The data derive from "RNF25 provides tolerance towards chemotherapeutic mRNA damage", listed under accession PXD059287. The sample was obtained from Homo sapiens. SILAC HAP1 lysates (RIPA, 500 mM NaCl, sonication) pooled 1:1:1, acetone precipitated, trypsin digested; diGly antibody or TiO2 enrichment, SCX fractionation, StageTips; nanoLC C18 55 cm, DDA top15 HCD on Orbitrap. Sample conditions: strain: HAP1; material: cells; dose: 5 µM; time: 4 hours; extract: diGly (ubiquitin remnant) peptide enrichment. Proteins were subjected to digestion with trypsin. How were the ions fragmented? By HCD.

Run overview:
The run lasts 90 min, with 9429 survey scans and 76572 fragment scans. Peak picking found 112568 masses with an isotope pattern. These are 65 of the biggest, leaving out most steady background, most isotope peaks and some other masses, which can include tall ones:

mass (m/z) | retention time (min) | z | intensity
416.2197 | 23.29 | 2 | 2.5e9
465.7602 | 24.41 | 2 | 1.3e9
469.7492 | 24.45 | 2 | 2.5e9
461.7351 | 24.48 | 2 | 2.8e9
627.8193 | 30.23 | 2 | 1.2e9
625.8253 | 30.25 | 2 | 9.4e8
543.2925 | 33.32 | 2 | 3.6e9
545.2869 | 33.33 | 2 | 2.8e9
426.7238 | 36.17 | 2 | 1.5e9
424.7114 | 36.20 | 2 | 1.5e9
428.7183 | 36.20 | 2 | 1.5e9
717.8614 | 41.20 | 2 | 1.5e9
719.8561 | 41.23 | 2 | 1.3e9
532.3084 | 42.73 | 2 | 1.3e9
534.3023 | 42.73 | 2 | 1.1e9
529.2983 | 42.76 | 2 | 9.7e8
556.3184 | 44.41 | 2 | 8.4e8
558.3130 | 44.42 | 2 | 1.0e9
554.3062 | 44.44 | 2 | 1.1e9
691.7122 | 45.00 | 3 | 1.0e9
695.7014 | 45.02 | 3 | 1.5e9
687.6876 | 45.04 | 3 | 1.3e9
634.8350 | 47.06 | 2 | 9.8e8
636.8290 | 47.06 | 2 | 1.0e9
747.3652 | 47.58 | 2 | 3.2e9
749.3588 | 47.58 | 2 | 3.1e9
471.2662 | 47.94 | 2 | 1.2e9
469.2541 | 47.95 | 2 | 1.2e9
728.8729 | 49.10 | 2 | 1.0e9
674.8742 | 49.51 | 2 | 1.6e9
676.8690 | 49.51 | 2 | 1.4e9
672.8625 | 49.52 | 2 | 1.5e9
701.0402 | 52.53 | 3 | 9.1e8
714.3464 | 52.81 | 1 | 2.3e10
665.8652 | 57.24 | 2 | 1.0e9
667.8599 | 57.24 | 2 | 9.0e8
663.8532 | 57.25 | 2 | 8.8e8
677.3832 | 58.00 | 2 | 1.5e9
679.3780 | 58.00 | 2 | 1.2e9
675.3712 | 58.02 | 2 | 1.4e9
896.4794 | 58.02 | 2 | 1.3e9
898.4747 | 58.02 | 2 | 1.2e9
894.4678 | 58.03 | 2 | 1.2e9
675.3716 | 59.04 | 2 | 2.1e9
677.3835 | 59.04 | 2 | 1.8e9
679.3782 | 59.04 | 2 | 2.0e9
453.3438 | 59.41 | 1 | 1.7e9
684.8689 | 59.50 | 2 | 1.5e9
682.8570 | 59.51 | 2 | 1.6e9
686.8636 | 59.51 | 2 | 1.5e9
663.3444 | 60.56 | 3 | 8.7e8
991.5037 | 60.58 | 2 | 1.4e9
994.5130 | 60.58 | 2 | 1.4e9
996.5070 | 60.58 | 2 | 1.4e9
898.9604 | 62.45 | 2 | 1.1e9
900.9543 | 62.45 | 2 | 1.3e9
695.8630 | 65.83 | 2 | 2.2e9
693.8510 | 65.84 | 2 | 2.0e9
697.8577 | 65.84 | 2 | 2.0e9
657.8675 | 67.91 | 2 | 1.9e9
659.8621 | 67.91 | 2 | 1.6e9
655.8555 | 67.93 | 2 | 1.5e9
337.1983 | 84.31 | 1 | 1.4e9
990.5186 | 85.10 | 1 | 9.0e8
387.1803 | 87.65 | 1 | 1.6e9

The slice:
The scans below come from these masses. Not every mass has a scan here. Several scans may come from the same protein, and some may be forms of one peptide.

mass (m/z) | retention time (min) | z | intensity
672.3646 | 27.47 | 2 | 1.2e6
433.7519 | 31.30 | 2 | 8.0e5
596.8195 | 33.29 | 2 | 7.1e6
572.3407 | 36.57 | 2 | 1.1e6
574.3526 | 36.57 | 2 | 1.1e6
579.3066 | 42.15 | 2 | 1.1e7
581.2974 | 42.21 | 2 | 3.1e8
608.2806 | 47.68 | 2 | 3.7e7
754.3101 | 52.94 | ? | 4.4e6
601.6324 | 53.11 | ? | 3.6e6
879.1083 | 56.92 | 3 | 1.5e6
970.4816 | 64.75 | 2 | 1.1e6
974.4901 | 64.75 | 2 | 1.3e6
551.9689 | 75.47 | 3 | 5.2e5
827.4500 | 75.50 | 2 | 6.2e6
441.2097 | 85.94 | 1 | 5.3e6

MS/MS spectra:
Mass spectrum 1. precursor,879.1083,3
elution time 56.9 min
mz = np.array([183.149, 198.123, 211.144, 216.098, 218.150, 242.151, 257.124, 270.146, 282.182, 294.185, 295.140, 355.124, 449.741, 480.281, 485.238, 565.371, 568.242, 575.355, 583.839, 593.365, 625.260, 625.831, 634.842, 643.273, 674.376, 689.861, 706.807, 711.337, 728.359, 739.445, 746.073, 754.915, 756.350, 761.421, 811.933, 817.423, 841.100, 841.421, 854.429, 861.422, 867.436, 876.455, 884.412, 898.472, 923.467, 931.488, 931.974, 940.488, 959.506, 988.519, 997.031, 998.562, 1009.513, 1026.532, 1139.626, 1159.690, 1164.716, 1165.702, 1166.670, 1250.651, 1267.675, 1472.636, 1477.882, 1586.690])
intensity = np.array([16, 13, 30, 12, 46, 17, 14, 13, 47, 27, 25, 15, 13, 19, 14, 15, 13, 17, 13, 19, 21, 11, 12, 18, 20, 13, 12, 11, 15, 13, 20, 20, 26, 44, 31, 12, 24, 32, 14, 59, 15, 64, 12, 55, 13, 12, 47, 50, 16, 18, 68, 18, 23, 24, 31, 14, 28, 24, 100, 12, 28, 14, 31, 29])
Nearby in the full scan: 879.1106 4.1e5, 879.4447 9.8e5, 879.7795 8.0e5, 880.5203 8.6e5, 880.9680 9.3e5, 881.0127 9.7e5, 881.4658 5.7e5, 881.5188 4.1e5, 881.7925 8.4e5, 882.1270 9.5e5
Rank 1: [Gln->pyro-Glu]-QDSSK[GG]LQENLQQLQHSTNQLAK
Probability: 99%
Also possible: none close
Peak identities:
- int(TN), 216.098
- y2, 218.150
- int(LQ), 242.151
- int(QQ), 257.124
- y8++, 449.741
- int(LQEN), 485.238
- b5-H2O, 625.260
- y11-NH3++, 625.831
- b5, 643.273
- y6, 674.376
- y12-NH3++, 689.861
- a6, 728.359
- y13++, 754.915
- b6, 756.350
- y7, 761.421
- y14++, 811.933
- y15-H2O++, 867.436
- y15++, 876.455
- b7, 884.412
- y8, 898.472
- y16-H2O++, 931.488
- y16-NH3++, 931.974
- y16++, 940.488
- y17-NH3++, 988.519
- y17++, 997.031
- y9-NH3, 1009.513
- y9, 1026.532
- y10, 1139.626
- y11-NH3, 1250.651
- y11, 1267.675

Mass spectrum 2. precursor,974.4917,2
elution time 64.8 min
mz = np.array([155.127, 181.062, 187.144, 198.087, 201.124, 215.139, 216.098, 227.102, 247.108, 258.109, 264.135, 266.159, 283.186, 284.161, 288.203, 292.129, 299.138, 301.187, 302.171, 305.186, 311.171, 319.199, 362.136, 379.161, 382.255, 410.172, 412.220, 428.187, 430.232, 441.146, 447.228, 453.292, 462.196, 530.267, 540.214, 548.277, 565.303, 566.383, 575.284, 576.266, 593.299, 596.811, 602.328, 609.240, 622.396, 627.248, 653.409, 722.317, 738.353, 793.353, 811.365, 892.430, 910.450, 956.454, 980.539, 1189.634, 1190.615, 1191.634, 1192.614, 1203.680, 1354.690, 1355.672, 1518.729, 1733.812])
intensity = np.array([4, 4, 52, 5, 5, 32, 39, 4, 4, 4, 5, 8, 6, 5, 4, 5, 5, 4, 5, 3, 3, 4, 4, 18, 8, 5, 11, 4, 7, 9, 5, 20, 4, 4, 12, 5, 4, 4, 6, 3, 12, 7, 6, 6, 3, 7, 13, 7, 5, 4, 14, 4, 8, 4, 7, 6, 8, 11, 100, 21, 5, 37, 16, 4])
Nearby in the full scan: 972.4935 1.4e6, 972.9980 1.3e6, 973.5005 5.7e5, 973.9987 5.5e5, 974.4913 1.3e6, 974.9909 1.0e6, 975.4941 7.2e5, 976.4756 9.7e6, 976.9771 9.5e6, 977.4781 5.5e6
Rank 1: TLSQYYPDC[+125.0477]VSIAVQK[+8.0142]
Probability: 90%
Also possible: none close
Peak identities:
- y1, 155.127
- a2, 187.144
- int(SQ-H2O), 198.087
- int(LS), 201.124
- b2, 215.139
- int(SQ), 216.098
- int(QY-CO), 264.135
- y2-NH3, 266.159
- y2, 283.186
- b3-H2O, 284.161
- int(QY), 292.129
- b3, 302.171
- int(SQY), 379.161
- y3, 382.255
- b4-H2O, 412.220
- b4, 430.232
- int(PDC[+125.0477]), 441.146
- y4, 453.292
- int(PDC[+125.0477]V), 540.214
- b5-H2O, 575.284
- b5-NH3, 576.266
- b5, 593.299
- y10++, 596.811
- int(PDC[+125.0477]VS), 627.248
- y6, 653.409
- b6-H2O, 738.353
- y8, 980.539
- y10, 1192.614
- y11, 1355.672
- y12, 1518.729

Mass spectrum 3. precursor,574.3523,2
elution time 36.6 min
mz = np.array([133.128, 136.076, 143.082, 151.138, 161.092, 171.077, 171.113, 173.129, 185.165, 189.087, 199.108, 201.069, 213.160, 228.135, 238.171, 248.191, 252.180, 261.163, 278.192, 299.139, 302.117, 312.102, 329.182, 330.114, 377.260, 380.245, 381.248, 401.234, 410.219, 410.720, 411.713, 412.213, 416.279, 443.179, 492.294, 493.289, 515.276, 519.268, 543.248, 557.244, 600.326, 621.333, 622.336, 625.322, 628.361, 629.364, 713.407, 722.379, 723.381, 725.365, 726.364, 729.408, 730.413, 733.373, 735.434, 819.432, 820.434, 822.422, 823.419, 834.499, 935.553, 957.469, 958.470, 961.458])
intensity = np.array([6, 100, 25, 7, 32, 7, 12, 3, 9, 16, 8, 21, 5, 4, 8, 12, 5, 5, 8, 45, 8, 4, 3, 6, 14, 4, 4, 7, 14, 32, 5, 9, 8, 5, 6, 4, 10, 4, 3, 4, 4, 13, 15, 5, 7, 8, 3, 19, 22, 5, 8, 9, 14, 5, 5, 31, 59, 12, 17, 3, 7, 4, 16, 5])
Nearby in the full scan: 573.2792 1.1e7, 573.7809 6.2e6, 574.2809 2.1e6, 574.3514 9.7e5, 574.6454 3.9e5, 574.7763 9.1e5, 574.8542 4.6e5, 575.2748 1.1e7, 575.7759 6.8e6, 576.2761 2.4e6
Rank 1: VLTVINQTQK[Label:2H(4)]
Probability: 85%
Also possible: other (15%)
Peak identities:
- y1-H2O, 133.128
- y1, 151.138
- a2, 185.165
- b2, 213.160
- y3, 380.245
- y6, 735.434
- y7, 834.499
- y8, 935.553

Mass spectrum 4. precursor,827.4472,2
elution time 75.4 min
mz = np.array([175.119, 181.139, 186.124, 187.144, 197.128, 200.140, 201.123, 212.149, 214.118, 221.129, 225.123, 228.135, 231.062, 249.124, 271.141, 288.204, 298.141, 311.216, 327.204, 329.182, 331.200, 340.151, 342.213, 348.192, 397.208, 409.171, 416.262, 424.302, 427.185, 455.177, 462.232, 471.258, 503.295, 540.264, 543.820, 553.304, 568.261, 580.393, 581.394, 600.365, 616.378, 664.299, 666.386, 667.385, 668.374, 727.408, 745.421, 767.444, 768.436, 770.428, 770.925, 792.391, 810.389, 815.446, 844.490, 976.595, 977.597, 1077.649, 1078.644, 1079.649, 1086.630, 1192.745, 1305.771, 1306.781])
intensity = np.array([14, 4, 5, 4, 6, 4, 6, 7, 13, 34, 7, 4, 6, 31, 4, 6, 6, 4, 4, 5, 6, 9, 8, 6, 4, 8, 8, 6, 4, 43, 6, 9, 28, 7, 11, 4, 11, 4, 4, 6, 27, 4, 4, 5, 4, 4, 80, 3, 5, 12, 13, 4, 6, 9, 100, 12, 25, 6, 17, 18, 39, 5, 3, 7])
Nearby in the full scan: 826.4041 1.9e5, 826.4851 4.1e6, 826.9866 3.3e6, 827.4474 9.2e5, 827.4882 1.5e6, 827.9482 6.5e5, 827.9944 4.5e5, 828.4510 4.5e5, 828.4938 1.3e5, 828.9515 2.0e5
Rank 1: [Gln->pyro-Glu]-QLDDLK[GG]VELSQLR
Probability: 99%
Also possible: none close
Peak identities:
- y1, 175.119
- a2, 197.128
- int(LS), 201.123
- b2, 225.123
- int(DD), 231.062
- y2, 288.204
- int(LSQ), 329.182
- b3, 340.151
- int(K[GG]V), 342.213
- y3, 416.262
- a4, 427.185
- b4, 455.177
- int(DLK[GG]), 471.258
- y4, 503.295
- a5, 540.264
- y8++, 543.820
- b5, 568.261
- y9++, 600.365
- y5, 616.378
- y6-H2O, 727.408
- y6, 745.421
- b6-H2O, 792.391
- y7, 844.490
- y8, 1086.630

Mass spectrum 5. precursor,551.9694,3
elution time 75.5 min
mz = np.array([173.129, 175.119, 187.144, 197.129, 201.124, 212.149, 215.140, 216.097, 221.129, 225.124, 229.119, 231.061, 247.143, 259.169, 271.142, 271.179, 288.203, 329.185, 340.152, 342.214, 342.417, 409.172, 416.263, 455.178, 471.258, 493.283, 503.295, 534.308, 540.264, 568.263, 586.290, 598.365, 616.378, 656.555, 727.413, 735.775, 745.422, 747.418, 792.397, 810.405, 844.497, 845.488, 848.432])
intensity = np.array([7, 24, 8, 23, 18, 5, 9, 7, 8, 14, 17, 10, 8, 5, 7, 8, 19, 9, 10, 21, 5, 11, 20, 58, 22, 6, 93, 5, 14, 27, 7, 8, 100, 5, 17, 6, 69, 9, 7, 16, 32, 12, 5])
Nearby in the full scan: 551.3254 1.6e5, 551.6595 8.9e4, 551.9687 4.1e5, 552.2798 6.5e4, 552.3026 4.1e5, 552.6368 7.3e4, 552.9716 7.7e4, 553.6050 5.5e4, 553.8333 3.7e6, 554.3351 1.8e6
The same neutral mass as scan 4, at another charge and at about the same time. Recurring here: scan 4's b5, y1, y2, y3, y4, y5, y6 and y7.
Rank 1: [Gln->pyro-Glu]-QLDDLK[GG]VELSQLR
Probability: 99%
Also possible: none close
Peak identities:
- int(LS-CO), 173.129
- y1, 175.119
- a2, 197.129
- int(LS), 201.124
- int(SQ), 216.097
- b2, 225.124
- int(LD), 229.119
- int(DD), 231.061
- y2-NH3, 271.179
- y2, 288.203
- int(LSQ), 329.185
- b3, 340.152
- int(K[GG]V), 342.214
- y3, 416.263
- b4, 455.178
- int(DLK[GG]), 471.258
- y4, 503.295
- a5, 540.264
- b5, 568.263
- y5-H2O, 598.365
- y5, 616.378
- y6-H2O, 727.413
- y6, 745.422
- b6-H2O, 792.397
- b6, 810.405
- y7, 844.497

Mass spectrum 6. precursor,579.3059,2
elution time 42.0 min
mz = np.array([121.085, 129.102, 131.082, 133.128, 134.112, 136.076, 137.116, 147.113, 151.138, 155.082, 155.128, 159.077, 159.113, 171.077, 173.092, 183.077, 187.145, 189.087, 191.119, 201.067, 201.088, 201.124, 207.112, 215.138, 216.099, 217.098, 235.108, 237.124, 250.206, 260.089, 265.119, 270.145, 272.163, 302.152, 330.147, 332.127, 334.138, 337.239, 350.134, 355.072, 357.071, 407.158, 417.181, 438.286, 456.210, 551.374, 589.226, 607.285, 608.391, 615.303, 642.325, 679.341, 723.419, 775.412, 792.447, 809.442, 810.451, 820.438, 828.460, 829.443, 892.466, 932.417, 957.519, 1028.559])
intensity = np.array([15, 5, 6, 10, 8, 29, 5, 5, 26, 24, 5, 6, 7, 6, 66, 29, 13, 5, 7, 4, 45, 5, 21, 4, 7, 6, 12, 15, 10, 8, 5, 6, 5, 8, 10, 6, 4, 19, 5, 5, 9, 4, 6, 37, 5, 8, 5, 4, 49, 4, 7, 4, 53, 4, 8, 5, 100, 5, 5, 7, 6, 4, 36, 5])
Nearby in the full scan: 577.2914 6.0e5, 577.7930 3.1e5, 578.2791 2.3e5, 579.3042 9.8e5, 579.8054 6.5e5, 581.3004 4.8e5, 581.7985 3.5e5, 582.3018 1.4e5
Rank 1: EAFSDGITSVK[Label:2H(4)]
Probability: 99%
Also possible: none close
Peak identities:
- y1-H2O, 133.128
- y1-NH3, 134.112
- y1, 151.138
- int(TS-H2O), 171.077
- a2, 173.092
- b2-H2O, 183.077
- int(IT-CO), 187.145
- int(TS), 189.087
- b2, 201.088
- int(FS-CO), 207.112
- int(IT), 215.138
- int(FS-H2O), 217.098
- int(FS), 235.108
- y2, 250.206
- int(SDG), 260.089
- int(GIT), 272.163
- b3-H2O, 330.147
- int(FSD-H2O), 332.127
- y3, 337.239
- int(FSD), 350.134
- int(FSDG), 407.158
- b4-H2O, 417.181
- y4, 438.286
- y5, 551.374
- b6-H2O, 589.226
- y6, 608.391
- y7, 723.419
- y8-H2O, 792.447
- y8, 810.451
- y9, 957.519
- y10, 1028.559

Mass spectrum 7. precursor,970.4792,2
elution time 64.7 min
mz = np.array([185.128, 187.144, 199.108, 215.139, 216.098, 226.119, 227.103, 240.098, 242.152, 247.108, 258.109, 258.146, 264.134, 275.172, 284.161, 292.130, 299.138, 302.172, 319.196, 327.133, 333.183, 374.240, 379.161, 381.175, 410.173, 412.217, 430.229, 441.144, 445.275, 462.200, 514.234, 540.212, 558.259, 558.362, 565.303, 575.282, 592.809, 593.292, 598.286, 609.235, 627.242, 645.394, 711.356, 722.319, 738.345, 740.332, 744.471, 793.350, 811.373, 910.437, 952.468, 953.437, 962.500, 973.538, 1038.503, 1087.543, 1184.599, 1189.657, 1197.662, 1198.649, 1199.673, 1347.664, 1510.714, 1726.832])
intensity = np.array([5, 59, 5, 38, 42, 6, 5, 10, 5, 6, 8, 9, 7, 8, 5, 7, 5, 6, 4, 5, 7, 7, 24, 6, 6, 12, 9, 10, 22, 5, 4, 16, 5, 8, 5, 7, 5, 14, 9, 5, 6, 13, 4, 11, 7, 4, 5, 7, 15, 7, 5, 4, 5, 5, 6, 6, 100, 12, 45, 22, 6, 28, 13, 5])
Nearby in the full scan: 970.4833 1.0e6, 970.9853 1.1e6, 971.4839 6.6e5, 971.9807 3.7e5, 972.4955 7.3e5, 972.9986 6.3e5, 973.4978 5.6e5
Relative to scan 2, this peptide measures about 8.03 Da lighter. Shared peaks include that scan's b2, b3, b4 and b5. Shifted by that mass, divided by the ion's charge: that scan's y3 to 374.240, y4 to 445.275, y6 to 645.394, y10 to 1184.599, y10++ to 592.809.
Rank 1: TLSQYYPDC[+125.0477]VSIAVQK
Probability: 90%
Also possible: none close
Peak identities:
- int(IA), 185.128
- a2, 187.144
- b2, 215.139
- int(SQ), 216.098
- y2-NH3, 258.146
- int(QY-CO), 264.134
- y2, 275.172
- b3-H2O, 284.161
- int(QY), 292.130
- int(YY-CO), 299.138
- b3, 302.172
- int(YY), 327.133
- y3, 374.240
- int(SQY), 379.161
- b4-H2O, 412.217
- b4, 430.229
- int(PDC[+125.0477]), 441.144
- y4, 445.275
- int(PDC[+125.0477]V), 540.212
- y5, 558.362
- a5, 565.303
- b5-H2O, 575.282
- y10++, 592.809
- b5, 593.292
- int(PDC[+125.0477]VS), 627.242
- y6, 645.394
- b6-H2O, 738.345
- int(PDC[+125.0477]VSI), 740.332
- y7, 744.471
- y13-NH3++, 811.373
- y9, 1087.543
- y10, 1184.599
- y11, 1347.664
- y12, 1510.714

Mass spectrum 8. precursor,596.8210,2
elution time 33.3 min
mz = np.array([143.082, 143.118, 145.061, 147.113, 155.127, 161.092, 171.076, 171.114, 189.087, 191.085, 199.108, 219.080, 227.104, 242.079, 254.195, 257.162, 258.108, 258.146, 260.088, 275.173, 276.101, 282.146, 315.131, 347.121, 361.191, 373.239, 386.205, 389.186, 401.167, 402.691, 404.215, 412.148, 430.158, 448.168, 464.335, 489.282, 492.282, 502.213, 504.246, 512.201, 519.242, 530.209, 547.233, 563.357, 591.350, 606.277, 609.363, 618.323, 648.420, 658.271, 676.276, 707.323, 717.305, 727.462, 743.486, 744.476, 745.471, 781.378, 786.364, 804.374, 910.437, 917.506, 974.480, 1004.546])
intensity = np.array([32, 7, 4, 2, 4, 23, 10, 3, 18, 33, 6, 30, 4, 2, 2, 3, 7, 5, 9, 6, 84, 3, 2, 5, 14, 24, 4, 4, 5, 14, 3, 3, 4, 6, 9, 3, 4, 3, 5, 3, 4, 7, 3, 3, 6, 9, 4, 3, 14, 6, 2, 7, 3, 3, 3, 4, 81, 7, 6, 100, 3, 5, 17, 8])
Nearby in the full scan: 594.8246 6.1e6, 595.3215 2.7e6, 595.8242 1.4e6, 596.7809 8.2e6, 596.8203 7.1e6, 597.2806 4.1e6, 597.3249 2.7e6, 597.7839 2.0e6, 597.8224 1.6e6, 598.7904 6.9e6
Rank 1: TSSGDPPSPLVK[Label:13C(6)15N(2)]
Probability: 99%
Also possible: none close
Peak identities:
- y1, 155.127
- a2, 161.092
- b2-H2O, 171.076
- b2, 189.087
- int(SGD-H2O), 242.079
- y2, 254.195
- b3-H2O, 258.108
- int(SGD), 260.088
- int(PPS), 282.146
- b4-H2O, 315.131
- int(SSGD), 347.121
- y7++, 373.239
- b5-H2O, 430.158
- b5, 448.168
- y4, 464.335
- int(PPSPL), 492.282
- int(PPSPLV), 591.350
- y6, 648.420
- y7-H2O, 727.462
- y7, 745.471
- y10, 1004.546

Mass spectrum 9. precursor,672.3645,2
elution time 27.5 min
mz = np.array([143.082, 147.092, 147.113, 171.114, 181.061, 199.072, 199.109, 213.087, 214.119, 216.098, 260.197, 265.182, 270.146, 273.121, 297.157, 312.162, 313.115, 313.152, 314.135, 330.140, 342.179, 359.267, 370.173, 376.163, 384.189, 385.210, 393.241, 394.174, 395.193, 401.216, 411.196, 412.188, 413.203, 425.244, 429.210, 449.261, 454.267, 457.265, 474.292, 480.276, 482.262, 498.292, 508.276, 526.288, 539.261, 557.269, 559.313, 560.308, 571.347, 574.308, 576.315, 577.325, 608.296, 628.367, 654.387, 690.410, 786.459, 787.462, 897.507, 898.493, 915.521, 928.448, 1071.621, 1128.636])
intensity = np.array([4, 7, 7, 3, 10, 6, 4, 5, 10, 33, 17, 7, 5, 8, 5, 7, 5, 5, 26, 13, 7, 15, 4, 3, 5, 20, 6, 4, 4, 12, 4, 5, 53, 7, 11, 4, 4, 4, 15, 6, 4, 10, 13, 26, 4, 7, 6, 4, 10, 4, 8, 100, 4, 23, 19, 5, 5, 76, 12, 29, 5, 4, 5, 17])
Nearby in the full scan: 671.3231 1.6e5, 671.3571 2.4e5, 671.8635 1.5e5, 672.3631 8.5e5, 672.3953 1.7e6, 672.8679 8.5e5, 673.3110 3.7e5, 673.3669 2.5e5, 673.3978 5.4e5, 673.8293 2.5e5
Rank 1: SQGGVQPIPSQGGK[Label:2H(4)]
Probability: 99%
Also possible: none close
Peak identities:
- b2-NH3, 199.072
- int(GGV), 214.119
- b2, 216.098
- y3, 265.182
- b3, 273.121
- b4-NH3, 313.115
- int(PSQ), 313.152
- b4, 330.140
- int(QGGV), 342.179
- int(PSQG), 370.173
- y4, 393.241
- a5, 401.216
- b5-H2O, 411.196
- b5-NH3, 412.188
- b5, 429.210
- y9-H2O++, 449.261
- y5, 480.276
- b6-H2O, 539.261
- b6, 557.269
- y6-H2O, 559.313
- y6, 577.325
- y7, 690.410
- y8, 787.462
- y9-H2O, 897.507
- y9-NH3, 898.493
- y9, 915.521
- y11, 1071.621
- y12, 1128.636

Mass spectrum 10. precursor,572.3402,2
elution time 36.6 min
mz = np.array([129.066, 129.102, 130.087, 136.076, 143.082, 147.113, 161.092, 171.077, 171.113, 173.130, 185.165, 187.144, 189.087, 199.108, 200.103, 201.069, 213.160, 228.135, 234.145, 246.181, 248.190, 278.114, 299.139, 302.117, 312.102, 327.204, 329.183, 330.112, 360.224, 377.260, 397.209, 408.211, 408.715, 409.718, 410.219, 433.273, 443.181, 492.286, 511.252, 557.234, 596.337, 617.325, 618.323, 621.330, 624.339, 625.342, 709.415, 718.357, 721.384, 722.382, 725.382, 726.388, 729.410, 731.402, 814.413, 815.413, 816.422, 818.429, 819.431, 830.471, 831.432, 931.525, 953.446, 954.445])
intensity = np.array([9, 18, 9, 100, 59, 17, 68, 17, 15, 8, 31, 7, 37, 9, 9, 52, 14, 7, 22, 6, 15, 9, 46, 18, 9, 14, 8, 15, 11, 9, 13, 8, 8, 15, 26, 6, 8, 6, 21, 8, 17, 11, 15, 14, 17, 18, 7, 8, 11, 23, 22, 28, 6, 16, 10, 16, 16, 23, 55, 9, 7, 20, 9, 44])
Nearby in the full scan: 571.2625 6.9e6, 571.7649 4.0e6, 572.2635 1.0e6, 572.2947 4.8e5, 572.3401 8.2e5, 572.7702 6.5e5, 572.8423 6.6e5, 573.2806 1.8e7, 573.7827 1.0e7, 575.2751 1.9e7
Against scan 3, the neutral mass is about 4.02 Da lighter. Shared peaks include scan 3's b2. Moved by the same mass: that scan's y1 to 147.113, y6 to 731.402, y7 to 830.471, y8 to 931.525.
Rank 1: VLTVINQTQK
Probability: 90%
Also possible: none close
Peak identities:
- y1-H2O, 129.102
- y1-NH3, 130.087
- y1, 147.113
- a2, 185.165
- b2, 213.160
- y5, 618.323
- y6, 731.402
- y7, 830.471
- y8, 931.525

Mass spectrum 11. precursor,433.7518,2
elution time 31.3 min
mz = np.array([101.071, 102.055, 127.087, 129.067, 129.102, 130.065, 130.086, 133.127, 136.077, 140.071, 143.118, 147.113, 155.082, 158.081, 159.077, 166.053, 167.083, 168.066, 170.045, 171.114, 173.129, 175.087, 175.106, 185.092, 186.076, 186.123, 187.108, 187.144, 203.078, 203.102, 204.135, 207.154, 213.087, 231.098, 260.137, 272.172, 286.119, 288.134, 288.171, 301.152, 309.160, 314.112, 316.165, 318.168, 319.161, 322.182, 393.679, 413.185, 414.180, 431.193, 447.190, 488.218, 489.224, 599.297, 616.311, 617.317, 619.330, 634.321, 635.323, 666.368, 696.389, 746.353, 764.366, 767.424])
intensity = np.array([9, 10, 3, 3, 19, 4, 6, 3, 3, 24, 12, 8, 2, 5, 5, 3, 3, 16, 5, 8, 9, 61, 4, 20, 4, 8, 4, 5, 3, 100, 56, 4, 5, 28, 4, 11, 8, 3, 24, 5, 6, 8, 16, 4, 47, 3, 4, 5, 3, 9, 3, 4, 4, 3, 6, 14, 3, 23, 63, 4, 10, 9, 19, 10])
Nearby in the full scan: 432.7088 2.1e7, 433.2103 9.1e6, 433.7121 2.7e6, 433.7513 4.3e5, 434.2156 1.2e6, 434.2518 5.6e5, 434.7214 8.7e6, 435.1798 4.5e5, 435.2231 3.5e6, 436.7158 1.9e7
Rank 1: unknown

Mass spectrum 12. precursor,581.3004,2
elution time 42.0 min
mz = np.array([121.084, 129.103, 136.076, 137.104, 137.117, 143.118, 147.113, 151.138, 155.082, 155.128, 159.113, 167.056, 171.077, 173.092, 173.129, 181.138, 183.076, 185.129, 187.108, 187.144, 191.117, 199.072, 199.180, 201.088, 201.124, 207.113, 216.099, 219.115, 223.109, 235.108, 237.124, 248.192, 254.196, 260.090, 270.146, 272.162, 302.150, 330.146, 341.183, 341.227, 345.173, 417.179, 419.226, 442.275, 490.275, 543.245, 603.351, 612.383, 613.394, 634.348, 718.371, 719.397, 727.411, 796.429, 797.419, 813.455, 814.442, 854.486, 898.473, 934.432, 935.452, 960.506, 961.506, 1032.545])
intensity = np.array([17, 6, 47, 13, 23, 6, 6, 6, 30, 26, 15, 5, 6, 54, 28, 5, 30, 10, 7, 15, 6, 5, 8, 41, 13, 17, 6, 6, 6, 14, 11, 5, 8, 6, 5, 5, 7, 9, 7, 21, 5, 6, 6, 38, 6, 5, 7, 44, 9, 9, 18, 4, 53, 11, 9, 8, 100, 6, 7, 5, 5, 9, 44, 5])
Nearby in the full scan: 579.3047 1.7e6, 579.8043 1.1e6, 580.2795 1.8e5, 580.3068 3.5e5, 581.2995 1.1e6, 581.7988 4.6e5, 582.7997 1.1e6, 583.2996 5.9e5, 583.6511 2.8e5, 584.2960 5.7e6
Against scan 6, this peptide measures about 3.99 Da heavier. Recurring here: scan 6's b2. Shifted by that mass: that scan's y1 to 155.128, y2 to 254.196, y3 to 341.227, y4 to 442.275, y6 to 612.383.
Rank 1: EAFSDGITSVK[Label:13C(6)15N(2)]
Probability: 99%
Also possible: none close
Peak identities:
- y1-H2O, 137.117
- y1, 155.128
- int(SV-CO), 159.113
- a2, 173.092
- b2-H2O, 183.076
- int(SV), 187.108
- int(AF-CO), 191.117
- b2, 201.088
- int(FS-CO), 207.113
- int(AF), 219.115
- int(FS), 235.108
- y2, 254.196
- int(SDG), 260.090
- int(GIT), 272.162
- b3-H2O, 330.146
- y3, 341.227
- b4-H2O, 417.179
- y4, 442.275
- y6, 612.383
- y7, 727.411
- y8-H2O, 796.429
- y8-NH3, 797.419
- y8, 814.442
- y9, 961.506
- y10, 1032.545

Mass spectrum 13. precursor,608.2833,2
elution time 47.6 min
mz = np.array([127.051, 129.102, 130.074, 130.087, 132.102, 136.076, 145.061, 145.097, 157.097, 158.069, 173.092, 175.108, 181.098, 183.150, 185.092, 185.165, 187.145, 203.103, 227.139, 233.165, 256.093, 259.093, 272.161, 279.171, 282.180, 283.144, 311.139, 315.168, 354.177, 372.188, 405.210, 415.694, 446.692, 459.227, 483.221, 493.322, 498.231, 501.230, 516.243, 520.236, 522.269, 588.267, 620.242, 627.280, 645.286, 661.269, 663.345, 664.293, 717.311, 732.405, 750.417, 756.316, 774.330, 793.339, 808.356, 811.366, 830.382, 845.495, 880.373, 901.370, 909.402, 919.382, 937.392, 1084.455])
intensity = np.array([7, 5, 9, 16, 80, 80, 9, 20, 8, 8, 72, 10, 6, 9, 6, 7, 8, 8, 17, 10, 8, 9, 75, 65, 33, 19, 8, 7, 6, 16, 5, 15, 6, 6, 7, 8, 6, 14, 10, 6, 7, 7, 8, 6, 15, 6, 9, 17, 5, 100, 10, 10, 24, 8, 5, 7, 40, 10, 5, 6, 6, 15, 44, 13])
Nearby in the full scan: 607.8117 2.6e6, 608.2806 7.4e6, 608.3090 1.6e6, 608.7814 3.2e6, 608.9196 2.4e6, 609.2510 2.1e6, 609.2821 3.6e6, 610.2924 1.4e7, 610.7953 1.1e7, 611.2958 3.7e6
Rank 1: GSEK[GG]EEYFI
Probability: 99%
Also possible: none close
Peak identities:
- b2-H2O, 127.051
- y1, 132.102
- Y immonium, 136.076
- b2, 145.061
- b3-H2O, 256.093
- y2, 279.171
- int(EK[GG]E-H2O), 483.221
- b4-H2O, 498.231
- int(EK[GG]E), 501.230
- b4, 516.243
- int(SEK[GG]E), 588.267
- b5-H2O, 627.280
- b5, 645.286
- int(K[GG]EEY), 664.293
- b6-H2O, 756.316
- b6, 774.330
- a7, 909.402
- b7-H2O, 919.382
- b7, 937.392
- b8, 1084.455

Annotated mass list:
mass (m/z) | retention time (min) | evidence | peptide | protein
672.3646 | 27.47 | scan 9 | SQGGVQPIPSQGGK[Label:2H(4)] | FAM120A
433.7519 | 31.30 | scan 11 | not assigned | -
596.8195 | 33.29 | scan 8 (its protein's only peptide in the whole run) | TSSGDPPSPLVK[Label:13C(6)15N(2)] | CDCA3 (rests on one peptide)
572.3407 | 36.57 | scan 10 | VLTVINQTQK | RPL35
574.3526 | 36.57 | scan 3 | VLTVINQTQK[Label:2H(4)] | RPL35
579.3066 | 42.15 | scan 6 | EAFSDGITSVK[Label:2H(4)] | ASNS
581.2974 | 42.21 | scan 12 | EAFSDGITSVK[Label:13C(6)15N(2)] | ASNS
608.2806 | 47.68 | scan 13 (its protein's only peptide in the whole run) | GSEK[GG]EEYFI | SMAGP (rests on one peptide)
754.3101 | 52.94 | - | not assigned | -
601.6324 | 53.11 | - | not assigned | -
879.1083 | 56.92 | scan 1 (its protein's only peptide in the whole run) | [Gln->pyro-Glu]-QDSSK[GG]LQENLQQLQHSTNQLAK | STX12 (rests on one peptide)
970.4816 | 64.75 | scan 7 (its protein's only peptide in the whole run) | TLSQYYPDC[+125.0477]VSIAVQK | TET2 (rests on one peptide)
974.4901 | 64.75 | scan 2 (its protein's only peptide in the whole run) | TLSQYYPDC[+125.0477]VSIAVQK[+8.0142] | TET2 (rests on one peptide)
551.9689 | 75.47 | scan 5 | [Gln->pyro-Glu]-QLDDLK[GG]VELSQLR | RPL35
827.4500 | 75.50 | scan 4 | [Gln->pyro-Glu]-QLDDLK[GG]VELSQLR | RPL35
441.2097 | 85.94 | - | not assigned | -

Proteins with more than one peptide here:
- Scans 3, 4, 5 and 10: 2 peptides of Large ribosomal subunit protein uL29 (RPL35, P42766). These scans cover residues 20-32 and 57-66 of its 123 residues.